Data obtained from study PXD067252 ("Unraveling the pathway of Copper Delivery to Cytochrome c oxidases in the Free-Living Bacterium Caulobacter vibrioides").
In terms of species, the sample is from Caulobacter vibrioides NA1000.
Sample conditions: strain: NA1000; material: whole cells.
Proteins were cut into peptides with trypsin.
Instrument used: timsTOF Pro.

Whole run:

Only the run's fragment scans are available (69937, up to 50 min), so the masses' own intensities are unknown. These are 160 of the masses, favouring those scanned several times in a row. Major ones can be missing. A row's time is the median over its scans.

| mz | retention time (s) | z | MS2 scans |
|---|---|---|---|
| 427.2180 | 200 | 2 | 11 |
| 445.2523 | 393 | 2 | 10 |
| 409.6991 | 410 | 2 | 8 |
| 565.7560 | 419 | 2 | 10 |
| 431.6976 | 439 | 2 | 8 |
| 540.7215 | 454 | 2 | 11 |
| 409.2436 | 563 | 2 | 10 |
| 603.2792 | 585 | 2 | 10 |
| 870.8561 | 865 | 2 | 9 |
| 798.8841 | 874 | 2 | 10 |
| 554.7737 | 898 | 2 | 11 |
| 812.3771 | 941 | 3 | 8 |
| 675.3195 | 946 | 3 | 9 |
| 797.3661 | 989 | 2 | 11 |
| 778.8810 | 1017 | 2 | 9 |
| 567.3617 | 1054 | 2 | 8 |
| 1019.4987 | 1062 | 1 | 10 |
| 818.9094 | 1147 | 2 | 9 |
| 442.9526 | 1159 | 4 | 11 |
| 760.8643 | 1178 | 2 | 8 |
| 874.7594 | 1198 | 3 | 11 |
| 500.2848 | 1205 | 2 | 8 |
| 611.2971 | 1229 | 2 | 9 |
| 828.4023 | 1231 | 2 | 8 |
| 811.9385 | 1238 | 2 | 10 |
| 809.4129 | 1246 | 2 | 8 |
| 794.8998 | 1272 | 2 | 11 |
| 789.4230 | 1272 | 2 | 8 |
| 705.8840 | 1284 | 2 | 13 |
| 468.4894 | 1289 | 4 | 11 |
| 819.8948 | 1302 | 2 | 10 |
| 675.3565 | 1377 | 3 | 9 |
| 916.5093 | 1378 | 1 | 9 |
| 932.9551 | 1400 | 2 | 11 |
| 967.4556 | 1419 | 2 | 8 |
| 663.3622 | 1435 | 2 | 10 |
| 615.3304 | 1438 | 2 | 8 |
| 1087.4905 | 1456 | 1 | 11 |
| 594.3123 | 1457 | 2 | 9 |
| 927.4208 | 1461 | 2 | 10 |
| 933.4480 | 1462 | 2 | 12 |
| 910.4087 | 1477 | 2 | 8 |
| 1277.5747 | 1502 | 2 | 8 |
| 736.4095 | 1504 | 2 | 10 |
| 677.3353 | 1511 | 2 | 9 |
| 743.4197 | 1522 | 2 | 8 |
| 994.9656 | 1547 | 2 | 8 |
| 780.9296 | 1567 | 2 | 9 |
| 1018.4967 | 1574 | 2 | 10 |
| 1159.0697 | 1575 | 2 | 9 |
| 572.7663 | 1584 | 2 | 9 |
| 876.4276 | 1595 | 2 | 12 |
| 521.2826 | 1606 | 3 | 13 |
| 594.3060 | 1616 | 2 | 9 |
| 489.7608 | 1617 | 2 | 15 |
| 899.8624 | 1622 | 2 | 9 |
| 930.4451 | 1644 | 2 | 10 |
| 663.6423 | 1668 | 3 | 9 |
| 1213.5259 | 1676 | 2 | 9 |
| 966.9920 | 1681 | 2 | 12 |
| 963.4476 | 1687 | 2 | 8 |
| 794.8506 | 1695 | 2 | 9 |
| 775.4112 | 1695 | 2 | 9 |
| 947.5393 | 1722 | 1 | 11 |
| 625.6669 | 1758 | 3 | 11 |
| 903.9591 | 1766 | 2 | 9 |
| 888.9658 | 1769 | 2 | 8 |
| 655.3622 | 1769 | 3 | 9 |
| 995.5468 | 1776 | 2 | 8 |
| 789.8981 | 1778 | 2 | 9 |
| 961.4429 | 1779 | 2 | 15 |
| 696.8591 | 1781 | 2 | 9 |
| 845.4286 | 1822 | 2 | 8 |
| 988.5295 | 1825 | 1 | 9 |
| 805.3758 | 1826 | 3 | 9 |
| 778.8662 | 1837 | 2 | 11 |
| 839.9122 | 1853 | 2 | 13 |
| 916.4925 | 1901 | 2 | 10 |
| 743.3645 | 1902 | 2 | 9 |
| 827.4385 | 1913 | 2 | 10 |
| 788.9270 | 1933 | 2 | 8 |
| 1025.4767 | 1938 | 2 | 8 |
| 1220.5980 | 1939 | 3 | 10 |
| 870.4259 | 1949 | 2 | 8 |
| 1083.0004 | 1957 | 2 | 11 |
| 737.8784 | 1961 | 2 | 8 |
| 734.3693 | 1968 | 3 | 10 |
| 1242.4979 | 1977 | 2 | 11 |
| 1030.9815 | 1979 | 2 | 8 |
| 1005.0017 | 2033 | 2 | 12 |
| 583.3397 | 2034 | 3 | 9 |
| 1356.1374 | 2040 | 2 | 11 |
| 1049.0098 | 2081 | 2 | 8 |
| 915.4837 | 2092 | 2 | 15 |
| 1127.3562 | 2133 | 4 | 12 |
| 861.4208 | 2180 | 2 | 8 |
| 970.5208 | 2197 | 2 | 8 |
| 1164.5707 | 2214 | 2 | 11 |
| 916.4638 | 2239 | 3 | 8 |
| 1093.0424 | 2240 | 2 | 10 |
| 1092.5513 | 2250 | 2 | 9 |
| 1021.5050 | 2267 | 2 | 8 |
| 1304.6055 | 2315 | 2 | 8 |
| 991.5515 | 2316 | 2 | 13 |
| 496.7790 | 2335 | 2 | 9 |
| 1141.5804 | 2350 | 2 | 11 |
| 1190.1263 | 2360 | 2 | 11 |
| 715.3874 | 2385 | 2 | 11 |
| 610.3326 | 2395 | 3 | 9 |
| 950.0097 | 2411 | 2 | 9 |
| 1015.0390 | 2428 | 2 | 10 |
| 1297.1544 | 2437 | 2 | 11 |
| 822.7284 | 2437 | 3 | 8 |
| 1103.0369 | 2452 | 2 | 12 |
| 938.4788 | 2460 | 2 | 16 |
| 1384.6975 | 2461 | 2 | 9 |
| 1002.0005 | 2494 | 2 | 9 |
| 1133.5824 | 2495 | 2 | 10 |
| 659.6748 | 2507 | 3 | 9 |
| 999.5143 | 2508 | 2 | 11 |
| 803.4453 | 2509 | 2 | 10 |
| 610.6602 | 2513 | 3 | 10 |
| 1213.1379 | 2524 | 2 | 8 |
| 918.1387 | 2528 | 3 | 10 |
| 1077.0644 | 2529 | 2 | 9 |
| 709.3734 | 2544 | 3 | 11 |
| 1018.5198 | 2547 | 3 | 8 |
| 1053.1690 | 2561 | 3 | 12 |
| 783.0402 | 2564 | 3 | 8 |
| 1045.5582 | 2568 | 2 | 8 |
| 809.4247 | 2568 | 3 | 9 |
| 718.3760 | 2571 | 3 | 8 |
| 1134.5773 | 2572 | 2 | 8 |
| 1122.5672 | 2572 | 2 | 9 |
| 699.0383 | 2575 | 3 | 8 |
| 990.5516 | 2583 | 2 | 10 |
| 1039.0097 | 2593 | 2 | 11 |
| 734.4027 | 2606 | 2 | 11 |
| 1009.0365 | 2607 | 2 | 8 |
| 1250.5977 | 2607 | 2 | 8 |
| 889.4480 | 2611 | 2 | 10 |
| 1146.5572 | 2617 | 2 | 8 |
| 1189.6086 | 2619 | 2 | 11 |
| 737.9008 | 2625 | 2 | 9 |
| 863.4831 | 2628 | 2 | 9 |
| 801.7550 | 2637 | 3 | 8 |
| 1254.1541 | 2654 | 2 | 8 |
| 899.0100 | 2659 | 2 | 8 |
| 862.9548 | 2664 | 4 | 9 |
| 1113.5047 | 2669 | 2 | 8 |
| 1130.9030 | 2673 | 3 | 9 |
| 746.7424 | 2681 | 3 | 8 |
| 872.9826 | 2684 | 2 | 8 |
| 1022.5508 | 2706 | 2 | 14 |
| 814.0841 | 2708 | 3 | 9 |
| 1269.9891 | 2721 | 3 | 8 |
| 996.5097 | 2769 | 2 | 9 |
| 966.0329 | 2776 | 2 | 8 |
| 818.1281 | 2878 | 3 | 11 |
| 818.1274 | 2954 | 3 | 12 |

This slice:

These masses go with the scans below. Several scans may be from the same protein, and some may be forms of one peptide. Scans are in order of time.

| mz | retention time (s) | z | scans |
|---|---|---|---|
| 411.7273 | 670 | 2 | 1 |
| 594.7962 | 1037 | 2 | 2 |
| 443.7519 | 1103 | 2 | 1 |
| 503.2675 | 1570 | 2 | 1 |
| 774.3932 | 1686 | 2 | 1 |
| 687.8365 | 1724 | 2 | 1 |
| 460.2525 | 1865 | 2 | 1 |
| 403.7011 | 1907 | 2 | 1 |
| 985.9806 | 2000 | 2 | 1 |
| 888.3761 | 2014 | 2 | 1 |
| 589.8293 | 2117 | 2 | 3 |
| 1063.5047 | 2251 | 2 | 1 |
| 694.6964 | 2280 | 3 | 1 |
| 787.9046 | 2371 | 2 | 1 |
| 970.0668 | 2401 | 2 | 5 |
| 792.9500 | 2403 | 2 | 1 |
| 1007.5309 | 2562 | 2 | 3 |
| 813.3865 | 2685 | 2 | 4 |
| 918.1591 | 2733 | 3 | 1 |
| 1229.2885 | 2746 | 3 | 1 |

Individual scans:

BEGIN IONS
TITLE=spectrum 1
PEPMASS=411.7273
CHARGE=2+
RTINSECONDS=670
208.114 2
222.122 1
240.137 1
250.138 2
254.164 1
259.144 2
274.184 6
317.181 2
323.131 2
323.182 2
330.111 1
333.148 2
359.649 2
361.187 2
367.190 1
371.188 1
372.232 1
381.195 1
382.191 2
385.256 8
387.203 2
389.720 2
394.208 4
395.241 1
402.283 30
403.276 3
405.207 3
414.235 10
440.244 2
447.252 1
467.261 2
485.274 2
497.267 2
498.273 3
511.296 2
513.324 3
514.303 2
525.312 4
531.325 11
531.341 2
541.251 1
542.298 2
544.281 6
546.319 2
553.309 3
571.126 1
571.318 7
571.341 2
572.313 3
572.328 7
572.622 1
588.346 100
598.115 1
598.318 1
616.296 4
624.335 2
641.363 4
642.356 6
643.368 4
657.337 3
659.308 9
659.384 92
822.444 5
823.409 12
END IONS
Sequence: YAGEKVR
Est. probability: 0.99
Labelled peaks: 274.18 = y2+, 385.26 = y3-NH3+, 402.28 = y3+, 414.24 = int(GEKV), 514.30 = y4-NH3+, 531.33 = y4+, 571.32 = y5-NH3+, 588.35 = y5+, 642.36 = y6-NH3+, 659.38 = y6+, 822.44 = precursor+

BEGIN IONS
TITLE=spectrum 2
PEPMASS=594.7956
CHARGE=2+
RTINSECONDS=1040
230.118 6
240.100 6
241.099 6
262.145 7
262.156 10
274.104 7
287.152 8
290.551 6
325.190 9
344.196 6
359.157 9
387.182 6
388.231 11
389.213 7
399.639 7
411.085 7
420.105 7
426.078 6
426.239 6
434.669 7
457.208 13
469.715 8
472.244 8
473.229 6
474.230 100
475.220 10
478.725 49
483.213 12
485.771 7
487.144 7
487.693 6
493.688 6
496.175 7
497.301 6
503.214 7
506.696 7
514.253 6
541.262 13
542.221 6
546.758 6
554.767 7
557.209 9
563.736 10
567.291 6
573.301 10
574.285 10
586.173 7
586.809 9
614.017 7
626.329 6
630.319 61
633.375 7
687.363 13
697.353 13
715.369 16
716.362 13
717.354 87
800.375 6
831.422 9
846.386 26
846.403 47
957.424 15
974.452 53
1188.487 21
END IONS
Sequence: LTQESGVPDSR
Est. probability: 0.99
Labelled peaks: 262.16 = y2+, 274.10 = int(ESG), 287.15 = y5++, 325.19 = b3-H2O+, 359.16 = int(TQE), 457.21 = y4-NH3+, 472.24 = b4+, 474.23 = y4+, 478.73 = y9-H2O++, 541.26 = b5-H2O+, 573.30 = y5+, 630.32 = y6+, 697.35 = b7-H2O+, 715.37 = b7+, 717.35 = y7+, 846.40 = y8+, 957.42 = y9-NH3+, 974.45 = y9+

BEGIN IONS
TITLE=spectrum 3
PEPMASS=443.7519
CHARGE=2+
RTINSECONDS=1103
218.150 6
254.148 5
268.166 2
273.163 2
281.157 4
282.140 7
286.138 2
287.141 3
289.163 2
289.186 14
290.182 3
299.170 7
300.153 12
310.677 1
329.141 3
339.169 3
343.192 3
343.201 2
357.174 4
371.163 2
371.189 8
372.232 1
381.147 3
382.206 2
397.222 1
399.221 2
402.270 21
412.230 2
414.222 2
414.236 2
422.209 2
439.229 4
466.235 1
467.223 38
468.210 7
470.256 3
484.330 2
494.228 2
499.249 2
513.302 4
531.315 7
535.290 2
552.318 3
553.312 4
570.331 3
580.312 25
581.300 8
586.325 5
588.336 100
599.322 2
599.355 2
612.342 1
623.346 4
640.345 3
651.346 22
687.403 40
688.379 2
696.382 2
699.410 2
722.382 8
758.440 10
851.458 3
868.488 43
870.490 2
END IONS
Sequence: QAVGEIAAK
Est. probability: 0.99
Labelled peaks: 218.15 = y2+, 281.16 = b3-H2O+, 286.14 = int(VGE), 289.19 = y3+, 299.17 = b3+, 300.15 = int(GEI), 339.17 = b4-NH3+, 357.17 = int(AVGE), 371.19 = int(GEIA), 399.22 = int(VGEI), 402.27 = y4+, 467.22 = b5-H2O+, 468.21 = b5-NH3+, 513.30 = y5-H2O+, 531.32 = y5+, 580.31 = b6-H2O+, 588.34 = y6+, 651.35 = b7-H2O+, 687.40 = y7+, 722.38 = b8-H2O+, 758.44 = y8+

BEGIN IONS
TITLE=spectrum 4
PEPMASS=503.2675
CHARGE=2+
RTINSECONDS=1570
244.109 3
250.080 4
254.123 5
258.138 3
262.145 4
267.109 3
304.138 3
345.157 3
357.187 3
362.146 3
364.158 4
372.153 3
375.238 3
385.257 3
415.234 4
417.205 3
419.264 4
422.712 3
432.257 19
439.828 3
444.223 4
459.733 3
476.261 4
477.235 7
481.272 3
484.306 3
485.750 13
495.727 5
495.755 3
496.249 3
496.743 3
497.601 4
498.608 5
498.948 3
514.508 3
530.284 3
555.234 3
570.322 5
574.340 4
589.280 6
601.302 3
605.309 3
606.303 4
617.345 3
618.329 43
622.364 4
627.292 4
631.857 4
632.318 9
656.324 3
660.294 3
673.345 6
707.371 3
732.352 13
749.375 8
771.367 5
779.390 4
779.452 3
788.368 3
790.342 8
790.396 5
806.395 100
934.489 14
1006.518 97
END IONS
Sequence: AKGMWGLSR
Est. probability: 0.99
Labelled peaks: 375.24 = y3+, 415.23 = y4-NH3+, 432.26 = y4+, 444.22 = int(WGLS), 601.30 = y5-NH3+, 618.33 = y5+, 732.35 = y6-NH3+, 749.38 = y6+, 806.40 = y7+, 934.49 = y8+

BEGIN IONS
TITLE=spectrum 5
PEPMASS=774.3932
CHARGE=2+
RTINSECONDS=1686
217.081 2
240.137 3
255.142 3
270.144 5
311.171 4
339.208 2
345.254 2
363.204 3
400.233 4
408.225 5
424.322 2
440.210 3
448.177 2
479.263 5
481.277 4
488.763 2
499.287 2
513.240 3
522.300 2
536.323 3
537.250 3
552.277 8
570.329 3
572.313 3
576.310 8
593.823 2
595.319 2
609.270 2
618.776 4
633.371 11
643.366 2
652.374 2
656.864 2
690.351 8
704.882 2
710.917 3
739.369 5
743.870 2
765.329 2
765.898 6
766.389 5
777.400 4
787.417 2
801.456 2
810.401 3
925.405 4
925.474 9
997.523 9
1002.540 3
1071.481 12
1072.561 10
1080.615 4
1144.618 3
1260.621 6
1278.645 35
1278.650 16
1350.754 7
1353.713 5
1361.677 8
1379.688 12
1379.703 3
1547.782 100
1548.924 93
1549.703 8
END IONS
Sequence: APTPGQAFTTNVSTR
Est. probability: 0.90
Labelled peaks: 270.14 = b3+, 552.28 = b6+, 576.31 = y5+, 690.35 = y13++, 925.47 = y8+, 1260.62 = y12-H2O+, 1278.65 = y12+, 1361.68 = y13-H2O+, 1379.69 = y13+, 1547.78 = precursor+

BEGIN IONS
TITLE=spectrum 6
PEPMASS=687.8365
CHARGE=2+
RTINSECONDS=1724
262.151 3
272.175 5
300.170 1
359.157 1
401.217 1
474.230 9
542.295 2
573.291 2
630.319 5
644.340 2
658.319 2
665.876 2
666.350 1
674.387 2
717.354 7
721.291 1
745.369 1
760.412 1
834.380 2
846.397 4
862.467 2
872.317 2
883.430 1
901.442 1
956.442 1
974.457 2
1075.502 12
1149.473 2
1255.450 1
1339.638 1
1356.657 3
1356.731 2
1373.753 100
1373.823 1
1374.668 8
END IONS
Against scan 2, this peptide measures about 186.08 Da heavier. The peaks in common include scan 2's y2+, y4+, y6+, y7+, y8+ and y9+. Shifted by that mass: scan 2's b4+ to 658.32 (b5+ here), b7+ to 901.44 (b8+ here).
Sequence: WLTQESGVPDSR
Est. probability: 0.99
Labelled peaks: 262.15 = y2+, 272.18 = a2+, 300.17 = b2+, 359.16 = int(TQE), 401.22 = b3+, 474.23 = y4+, 630.32 = y6+, 658.32 = b5+, 717.35 = y7+, 846.40 = y8+, 883.43 = b8-H2O+, 901.44 = b8+, 956.44 = y9-H2O+, 974.46 = y9+, 1075.50 = y10+, 1374.67 = precursor+

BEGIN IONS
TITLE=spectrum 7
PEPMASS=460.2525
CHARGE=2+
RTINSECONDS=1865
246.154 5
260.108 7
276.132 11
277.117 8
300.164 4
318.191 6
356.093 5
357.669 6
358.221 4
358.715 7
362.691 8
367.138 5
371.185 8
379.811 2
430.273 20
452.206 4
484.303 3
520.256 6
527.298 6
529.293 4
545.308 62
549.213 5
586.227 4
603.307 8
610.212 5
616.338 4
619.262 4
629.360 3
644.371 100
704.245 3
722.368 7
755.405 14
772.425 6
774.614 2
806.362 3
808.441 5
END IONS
Sequence: FQVDIAAR
Est. probability: 0.99
Labelled peaks: 246.15 = y2+, 276.13 = b2+, 300.16 = y3-NH3+, 430.27 = y4+, 603.31 = b5+, 644.37 = y6+, 755.41 = y7-NH3+, 772.43 = y7+

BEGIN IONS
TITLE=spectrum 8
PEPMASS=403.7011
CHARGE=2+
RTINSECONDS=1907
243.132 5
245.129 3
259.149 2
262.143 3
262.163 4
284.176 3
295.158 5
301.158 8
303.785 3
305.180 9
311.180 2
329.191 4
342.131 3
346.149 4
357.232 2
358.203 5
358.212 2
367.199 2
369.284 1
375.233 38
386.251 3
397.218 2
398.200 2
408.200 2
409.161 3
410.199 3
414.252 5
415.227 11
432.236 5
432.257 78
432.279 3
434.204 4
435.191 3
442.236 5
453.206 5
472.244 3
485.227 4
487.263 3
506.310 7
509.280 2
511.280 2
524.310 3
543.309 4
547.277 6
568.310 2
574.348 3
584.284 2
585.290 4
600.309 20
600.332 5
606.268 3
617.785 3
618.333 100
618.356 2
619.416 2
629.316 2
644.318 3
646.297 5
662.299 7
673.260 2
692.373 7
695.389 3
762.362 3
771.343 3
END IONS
Against scan 4, this peptide measures about 199.13 Da lighter. The peaks in common include that scan's y3+, y4+ and y5+.
Sequence: GMWGLSR
Est. probability: 0.80
Labelled peaks: 245.13 = y2-NH3+, 301.16 = y5-NH3++, 358.21 = y3-NH3+, 375.23 = y3+, 414.25 = y4-H2O+, 415.23 = y4-NH3+, 432.26 = y4+, 600.33 = y5-H2O+, 618.33 = y5+

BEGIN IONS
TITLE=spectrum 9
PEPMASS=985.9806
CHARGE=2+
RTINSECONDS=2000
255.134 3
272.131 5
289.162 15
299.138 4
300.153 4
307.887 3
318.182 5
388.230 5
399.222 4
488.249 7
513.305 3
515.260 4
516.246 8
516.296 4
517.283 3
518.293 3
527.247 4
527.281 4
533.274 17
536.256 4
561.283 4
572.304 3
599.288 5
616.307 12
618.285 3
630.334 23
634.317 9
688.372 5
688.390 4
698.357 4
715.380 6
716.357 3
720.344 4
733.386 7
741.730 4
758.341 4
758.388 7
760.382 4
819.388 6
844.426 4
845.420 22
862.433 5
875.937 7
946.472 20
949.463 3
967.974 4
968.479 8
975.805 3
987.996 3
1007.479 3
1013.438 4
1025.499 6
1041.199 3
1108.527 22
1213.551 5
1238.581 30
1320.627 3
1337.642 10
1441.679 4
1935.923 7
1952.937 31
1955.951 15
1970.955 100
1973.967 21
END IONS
Sequence: GFINTTVEYTSQNQVNR
Est. probability: 0.99
Labelled peaks: 272.13 = y2-NH3+, 289.16 = y2+, 318.18 = b3+, 388.23 = y3+, 515.26 = b5-H2O+, 516.25 = b5-NH3+, 516.30 = y4+, 533.27 = b5+, 616.31 = b6-H2O+, 630.33 = y5+, 634.32 = b6+, 715.38 = b7-H2O+, 716.36 = b7-NH3+, 733.39 = b7+, 758.39 = y6+, 844.43 = b8-H2O+, 845.42 = y7+, 862.43 = b8+, 946.47 = y8+, 1007.48 = b9-H2O+, 1025.50 = b9+, 1108.53 = b10-H2O+, 1213.55 = b11+, 1238.58 = y10+, 1320.63 = y11-NH3+, 1337.64 = y11+, 1970.96 = precursor+

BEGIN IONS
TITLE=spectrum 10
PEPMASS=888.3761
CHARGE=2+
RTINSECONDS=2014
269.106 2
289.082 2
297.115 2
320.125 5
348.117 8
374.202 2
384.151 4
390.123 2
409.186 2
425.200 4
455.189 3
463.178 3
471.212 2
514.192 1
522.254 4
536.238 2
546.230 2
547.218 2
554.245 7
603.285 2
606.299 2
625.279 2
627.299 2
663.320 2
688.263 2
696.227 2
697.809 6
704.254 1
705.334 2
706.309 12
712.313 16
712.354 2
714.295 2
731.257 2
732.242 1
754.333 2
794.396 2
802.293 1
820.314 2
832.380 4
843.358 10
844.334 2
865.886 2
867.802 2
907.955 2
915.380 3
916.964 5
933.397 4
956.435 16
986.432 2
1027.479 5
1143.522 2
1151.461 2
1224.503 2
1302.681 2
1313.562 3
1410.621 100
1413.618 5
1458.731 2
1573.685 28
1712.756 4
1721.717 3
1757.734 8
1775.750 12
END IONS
Sequence: DSYPDGNALMSAEYDK
Est. probability: 0.99
Labelled peaks: 348.12 = b3-H2O+, 384.15 = int(PDGN), 425.20 = y3+, 455.19 = int(PDGNA), 463.18 = b4+, 536.24 = y4-H2O+, 554.25 = y4+, 625.28 = y5+, 712.31 = y6+, 731.26 = b7-H2O+, 732.24 = b7-NH3+, 802.29 = b8-H2O+, 820.31 = b8+, 843.36 = y7+, 915.38 = b9-H2O+, 933.40 = b9+, 956.44 = y8+, 1027.48 = y9+, 1151.46 = b11+, 1313.56 = y12+, 1410.62 = y13+, 1573.69 = y14+, 1775.75 = precursor+

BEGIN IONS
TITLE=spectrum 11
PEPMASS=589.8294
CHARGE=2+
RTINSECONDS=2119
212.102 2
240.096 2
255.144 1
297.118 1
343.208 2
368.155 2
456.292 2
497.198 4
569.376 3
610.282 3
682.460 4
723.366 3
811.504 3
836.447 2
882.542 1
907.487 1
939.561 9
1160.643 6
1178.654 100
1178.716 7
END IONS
Sequence: QE[-18.0106]GAELLLAPR
Est. probability: 0.90
Labelled peaks: 212.10 = a2+, 240.10 = b2+, 255.14 = y2-NH3+, 297.12 = b3+, 343.21 = y3+, 368.16 = b4+, 456.29 = y4+, 497.20 = b5+, 569.38 = y5+, 610.28 = b6+, 682.46 = y6+, 723.37 = b7+, 811.50 = y7+, 836.45 = b8+, 882.54 = y8+, 907.49 = b9+, 939.56 = y9+, 1178.65 = precursor+

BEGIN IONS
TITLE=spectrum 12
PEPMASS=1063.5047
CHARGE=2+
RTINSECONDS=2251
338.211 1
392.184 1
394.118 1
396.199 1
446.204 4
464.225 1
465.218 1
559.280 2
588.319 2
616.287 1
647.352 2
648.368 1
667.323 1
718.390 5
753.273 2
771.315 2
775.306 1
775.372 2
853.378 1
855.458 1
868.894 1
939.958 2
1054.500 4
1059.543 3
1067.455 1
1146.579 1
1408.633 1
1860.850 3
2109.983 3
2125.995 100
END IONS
Sequence: FTQSLGC[+57.0215]WSGFHAQQMIK
Est. probability: 0.90
Labelled peaks: 446.20 = b4-H2O+, 559.28 = b5-H2O+, 647.35 = y5+, 718.39 = y6+, 855.46 = y7+, 1054.50 = precursor-H2O++, 1059.54 = y9+, 1067.46 = b9+, 1146.58 = y10+, 1408.63 = b12+, 1860.85 = y16-NH3+, 2126.00 = precursor+

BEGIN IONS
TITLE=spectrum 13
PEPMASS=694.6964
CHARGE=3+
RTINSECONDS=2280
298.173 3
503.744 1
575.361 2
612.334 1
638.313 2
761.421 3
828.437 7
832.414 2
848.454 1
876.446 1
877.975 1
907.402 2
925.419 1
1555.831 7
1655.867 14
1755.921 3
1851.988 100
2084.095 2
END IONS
Sequence: TEPVTPENPLKDGELAIMK
Est. probability: 0.90
Labelled peaks: 575.36 = y5+, 638.31 = int(PVTPEN), 761.42 = y7+, 828.44 = y15++, 876.45 = y8+, 877.98 = y16++, 1655.87 = y15+, 1851.99 = y17+

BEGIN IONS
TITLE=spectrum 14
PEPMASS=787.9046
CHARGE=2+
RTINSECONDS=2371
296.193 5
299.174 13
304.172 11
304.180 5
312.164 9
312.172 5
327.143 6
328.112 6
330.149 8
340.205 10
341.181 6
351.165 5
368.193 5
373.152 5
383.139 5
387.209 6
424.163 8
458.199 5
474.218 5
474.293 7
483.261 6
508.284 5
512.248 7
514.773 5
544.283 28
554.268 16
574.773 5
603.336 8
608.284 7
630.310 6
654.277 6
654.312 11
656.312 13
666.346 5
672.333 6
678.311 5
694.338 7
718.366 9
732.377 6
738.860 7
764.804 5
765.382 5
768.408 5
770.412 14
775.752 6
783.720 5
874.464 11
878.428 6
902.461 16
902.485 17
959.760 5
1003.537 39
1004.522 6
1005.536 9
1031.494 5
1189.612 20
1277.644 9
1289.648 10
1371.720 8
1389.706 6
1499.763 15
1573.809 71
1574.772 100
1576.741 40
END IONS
Sequence: GQLSWTIADEVEVK
Est. probability: 0.99
Labelled peaks: 299.17 = b3+, 368.19 = b4-H2O+, 474.29 = y4+, 554.27 = b5-H2O+, 603.34 = y5+, 630.31 = y11-NH3++, 656.31 = b6-NH3+, 718.37 = y6+, 768.41 = b7-H2O+, 902.49 = y8+, 1003.54 = y9+, 1189.61 = y10+, 1371.72 = y12-H2O+, 1499.76 = y13-H2O+

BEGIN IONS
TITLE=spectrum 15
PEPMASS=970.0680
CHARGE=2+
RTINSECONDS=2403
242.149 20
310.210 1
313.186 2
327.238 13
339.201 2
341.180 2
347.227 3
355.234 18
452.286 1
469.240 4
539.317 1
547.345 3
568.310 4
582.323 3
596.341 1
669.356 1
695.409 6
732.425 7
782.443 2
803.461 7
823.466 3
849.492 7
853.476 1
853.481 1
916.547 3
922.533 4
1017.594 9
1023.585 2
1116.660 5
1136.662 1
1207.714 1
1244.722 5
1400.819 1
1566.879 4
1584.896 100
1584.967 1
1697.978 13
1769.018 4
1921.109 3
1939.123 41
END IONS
Sequence: AVAIPSGVQVTLAGQTVTVK
Est. probability: 0.99
Labelled peaks: 242.15 = b3+, 327.24 = a4+, 341.18 = int(PSGV), 347.23 = y3+, 355.23 = b4+, 452.29 = b5+, 469.24 = int(PSGVQ), 539.32 = b6+, 547.35 = y5+, 568.31 = int(PSGVQV), 596.34 = b7+, 695.41 = b8+, 732.43 = y7+, 803.46 = y8+, 823.47 = b9+, 849.49 = y17++, 916.55 = y9+, 922.53 = b10+, 1017.59 = y10+, 1023.59 = b11+, 1116.66 = y11+, 1136.66 = b12+, 1207.71 = b13+, 1244.72 = y12+, 1400.82 = y14+, 1566.88 = y16-H2O+, 1584.90 = y16+, 1697.98 = y17+, 1769.02 = y18+, 1939.12 = precursor+

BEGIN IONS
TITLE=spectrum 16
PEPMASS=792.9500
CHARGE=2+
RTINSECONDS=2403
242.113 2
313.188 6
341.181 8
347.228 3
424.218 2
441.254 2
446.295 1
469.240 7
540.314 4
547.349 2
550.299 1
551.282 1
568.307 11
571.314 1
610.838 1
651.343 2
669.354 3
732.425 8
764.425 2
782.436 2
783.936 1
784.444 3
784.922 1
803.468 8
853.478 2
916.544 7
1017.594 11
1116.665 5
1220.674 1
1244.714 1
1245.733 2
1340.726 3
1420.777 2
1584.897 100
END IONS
Relative to scan 15, this peptide measures about 354.24 Da lighter. Recurring here: that scan's y3+, y5+, y7+, y8+, y9+, y10+, y11+ and y12+. Moved by the same mass: scan 15's b7+ to 242.11 (b3+ here), b8+ to 341.18 (b4+ here), b9+ to 469.24 (b5+ here), b10+ to 568.31 (b6+ here), b11+ to 669.35 (b7+ here).
Sequence: PSGVQVTLAGQTVTVK
Est. probability: 0.99
Labelled peaks: 242.11 = b3+, 313.19 = a4+, 341.18 = b4+, 347.23 = y3+, 446.30 = y4+, 469.24 = b5+, 540.31 = a6+, 547.35 = y5+, 550.30 = b6-H2O+, 551.28 = b6-NH3+, 568.31 = b6+, 651.34 = b7-H2O+, 669.35 = b7+, 732.43 = y7+, 764.43 = b8-H2O+, 782.44 = b8+, 783.94 = precursor-H2O++, 784.44 = precursor-NH3++, 803.47 = y8+, 853.48 = b9+, 916.54 = y9+, 1017.59 = y10+, 1116.67 = y11+, 1220.67 = b13-H2O+, 1244.71 = y12+, 1420.78 = b15-H2O+, 1584.90 = precursor+

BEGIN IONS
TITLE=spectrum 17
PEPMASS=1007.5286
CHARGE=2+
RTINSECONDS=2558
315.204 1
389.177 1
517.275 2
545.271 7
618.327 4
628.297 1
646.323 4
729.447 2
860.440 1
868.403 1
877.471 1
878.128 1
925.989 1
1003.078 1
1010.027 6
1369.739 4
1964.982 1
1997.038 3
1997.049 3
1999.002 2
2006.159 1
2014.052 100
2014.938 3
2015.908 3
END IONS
Sequence: YPQGVTPGGVDVDDIIQLK
Est. probability: 0.90
Labelled peaks: 389.18 = b3+, 517.28 = a5+, 545.27 = b5+, 628.30 = b6-H2O+, 646.32 = b6+, 729.45 = y6+, 877.47 = y17++, 925.99 = y18++, 2014.05 = precursor+

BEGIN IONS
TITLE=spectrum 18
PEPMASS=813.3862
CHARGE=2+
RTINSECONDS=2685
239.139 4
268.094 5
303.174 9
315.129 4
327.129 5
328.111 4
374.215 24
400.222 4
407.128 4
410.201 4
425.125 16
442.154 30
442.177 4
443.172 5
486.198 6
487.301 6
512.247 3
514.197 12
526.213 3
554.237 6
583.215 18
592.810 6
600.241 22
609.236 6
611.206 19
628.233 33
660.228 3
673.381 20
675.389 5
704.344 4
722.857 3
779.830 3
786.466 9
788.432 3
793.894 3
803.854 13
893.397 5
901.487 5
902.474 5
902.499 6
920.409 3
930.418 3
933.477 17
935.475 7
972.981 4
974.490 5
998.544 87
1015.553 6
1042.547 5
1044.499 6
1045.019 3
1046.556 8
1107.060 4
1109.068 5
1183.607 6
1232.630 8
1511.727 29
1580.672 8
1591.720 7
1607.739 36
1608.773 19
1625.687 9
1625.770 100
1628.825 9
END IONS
Sequence: NPDDWPDLWIAAGR
Est. probability: 0.99
Labelled peaks: 303.17 = y3+, 327.13 = b3+, 328.11 = int(PDD), 374.22 = y4+, 425.13 = b4-NH3+, 442.15 = b4+, 487.30 = y5+, 512.25 = int(WPDL), 592.81 = y10++, 600.24 = a5+, 611.21 = b5-NH3+, 628.23 = b5+, 673.38 = y6+, 786.47 = y7+, 901.49 = y8+, 998.54 = y9+, 1511.73 = y13+, 1625.77 = precursor+

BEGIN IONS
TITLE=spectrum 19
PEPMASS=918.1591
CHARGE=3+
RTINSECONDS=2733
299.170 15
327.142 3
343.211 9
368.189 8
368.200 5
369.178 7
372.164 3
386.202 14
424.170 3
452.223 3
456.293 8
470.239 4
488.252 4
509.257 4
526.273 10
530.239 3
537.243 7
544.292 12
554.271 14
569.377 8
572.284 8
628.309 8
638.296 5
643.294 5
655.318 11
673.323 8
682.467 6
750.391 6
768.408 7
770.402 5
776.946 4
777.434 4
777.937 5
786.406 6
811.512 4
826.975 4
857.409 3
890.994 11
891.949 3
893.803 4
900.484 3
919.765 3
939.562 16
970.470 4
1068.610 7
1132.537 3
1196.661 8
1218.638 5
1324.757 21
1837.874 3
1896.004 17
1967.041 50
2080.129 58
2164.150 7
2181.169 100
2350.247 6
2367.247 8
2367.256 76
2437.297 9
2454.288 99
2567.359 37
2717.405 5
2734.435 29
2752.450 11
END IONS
Relative to scan 14, the neutral mass is about 1177.66 Da heavier. Recurring here: scan 14's b3+. Shifted by that mass: that scan's y6+ to 1896.00 (y17+ here), y8+ to 2080.13 (y19+ here), y9+ to 2181.17 (y20+ here), y10+ to 2367.26 (y21+ here).
Sequence: GQLSWTIADEVEVKQEGAELLLAPR
Est. probability: 0.99
Labelled peaks: 299.17 = b3+, 343.21 = y3+, 368.19 = b4-H2O+, 369.18 = b4-NH3+, 386.20 = b4+, 456.29 = y4+, 488.25 = int(LSWT), 544.29 = a5+, 554.27 = b5-H2O+, 569.38 = y5+, 572.28 = b5+, 655.32 = b6-H2O+, 673.32 = b6+, 682.47 = y6+, 768.41 = b7-H2O+, 776.95 = y14++, 786.41 = b7+, 811.51 = y7+, 890.99 = y16++, 939.56 = y9+, 1068.61 = y10+, 1196.66 = y11+, 1218.64 = y22-H2O++, 1324.76 = y12+, 1896.00 = y17+, 1967.04 = y18+, 2080.13 = y19+, 2164.15 = y20-NH3+, 2181.17 = y20+, 2350.25 = y21-NH3+, 2367.26 = y21+, 2437.30 = y22-NH3+, 2454.29 = y22+, 2567.36 = y23+, 2752.45 = precursor+

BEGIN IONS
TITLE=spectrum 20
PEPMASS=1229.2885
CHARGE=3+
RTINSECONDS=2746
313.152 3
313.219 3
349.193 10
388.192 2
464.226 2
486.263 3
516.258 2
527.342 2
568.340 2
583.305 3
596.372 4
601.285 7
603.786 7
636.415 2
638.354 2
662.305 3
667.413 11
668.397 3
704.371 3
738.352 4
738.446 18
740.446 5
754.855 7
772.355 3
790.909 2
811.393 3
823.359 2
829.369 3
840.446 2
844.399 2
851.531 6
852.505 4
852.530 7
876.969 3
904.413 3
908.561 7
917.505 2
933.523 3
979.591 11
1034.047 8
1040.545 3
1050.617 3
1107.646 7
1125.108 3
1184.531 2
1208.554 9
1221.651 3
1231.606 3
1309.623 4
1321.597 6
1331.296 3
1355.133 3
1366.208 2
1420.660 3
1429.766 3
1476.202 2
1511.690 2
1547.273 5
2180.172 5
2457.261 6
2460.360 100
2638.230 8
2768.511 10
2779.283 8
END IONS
Sequence: GLAVAALAALGAAGDENLTSIDALSVDPATNSC[+57.0215]LNMAK
Est. probability: 0.90
Labelled peaks: 349.19 = y3+, 596.37 = b7+, 603.79 = y11++, 667.41 = b8+, 738.45 = b9+, 851.53 = b10+, 908.56 = b11+, 979.59 = b12+, 1050.62 = b13+, 1107.65 = b14+, 1309.62 = y25-H2O++, 1321.60 = y12+, 1420.66 = y13+

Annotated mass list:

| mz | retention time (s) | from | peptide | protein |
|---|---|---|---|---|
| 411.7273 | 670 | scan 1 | YAGEKVR | rplF |
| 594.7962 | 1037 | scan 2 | LTQESGVPDSR | Nucleoside-diphosphate-sugar epimerase (A0A0H3CAD1) |
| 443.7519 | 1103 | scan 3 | QAVGEIAAK | rplF |
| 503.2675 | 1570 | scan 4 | AKGMWGLSR | rplF |
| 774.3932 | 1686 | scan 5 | APTPGQAFTTNVSTR | TonB-dependent outer membrane receptor (A0A0H3C8R7) |
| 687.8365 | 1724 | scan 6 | WLTQESGVPDSR | Nucleoside-diphosphate-sugar epimerase (A0A0H3CAD1) |
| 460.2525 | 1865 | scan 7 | FQVDIAAR | Isocitrate lyase (A0A0H3C983) |
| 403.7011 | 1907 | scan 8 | GMWGLSR (uncertain) | rplF, if the peptide is right |
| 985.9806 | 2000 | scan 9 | GFINTTVEYTSQNQVNR | TonB-dependent outer membrane receptor (A0A0H3C8R7) |
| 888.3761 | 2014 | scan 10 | DSYPDGNALMSAEYDK | Isocitrate lyase (A0A0H3C983) |
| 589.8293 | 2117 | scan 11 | QE[-18.0106]GAELLLAPR | rplF |
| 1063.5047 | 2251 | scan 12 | FTQSLGC[+57.0215]WSGFHAQQMIK | Isocitrate lyase (A0A0H3C983) |
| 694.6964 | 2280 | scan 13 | TEPVTPENPLKDGELAIMK | Isocitrate lyase (A0A0H3C983) |
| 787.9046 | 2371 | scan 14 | GQLSWTIADEVEVK | rplF |
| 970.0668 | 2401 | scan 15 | AVAIPSGVQVTLAGQTVTVK | rplF |
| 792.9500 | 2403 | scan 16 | PSGVQVTLAGQTVTVK | rplF |
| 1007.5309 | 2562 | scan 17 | YPQGVTPGGVDVDDIIQLK | Isocitrate lyase (A0A0H3C983) |
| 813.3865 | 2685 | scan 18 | NPDDWPDLWIAAGR | Nucleoside-diphosphate-sugar epimerase (A0A0H3CAD1) |
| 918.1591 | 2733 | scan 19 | GQLSWTIADEVEVKQEGAELLLAPR | rplF |
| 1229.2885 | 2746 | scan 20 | GLAVAALAALGAAGDENLTSIDALSVDPATNSC[+57.0215]LNMAK | Uncharacterized protein (A0A0H3C615) |

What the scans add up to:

- Scans 1, 3, 4, 11, 14, 15, 16 and 19: 8 peptides of Large ribosomal subunit protein uL6 (rplF, B8H4E9). These scans cover residues 8-27, 31-55, 61-69, 139-147 and 164-170 of its 177 residues. Scan 8 may belong here too.
- Scans 2, 6 and 18: 3 peptides of Nucleoside-diphosphate-sugar epimerase (CCNA_02942, A0A0H3CAD1). These scans cover residues 70-95 of its 389 residues.
- Scans 5 and 9: 2 peptides of TonB-dependent outer membrane receptor (CCNA_01149, A0A0H3C8R7). These scans cover residues 223-239 and 598-612 of its 878 residues.
- Scans 7, 10, 12, 13 and 17: 5 peptides of Isocitrate lyase (CCNA_01841, A0A0H3C983). These scans cover residues 18-36, 69-86, 293-311, 412-427 and 441-448 of its 539 residues.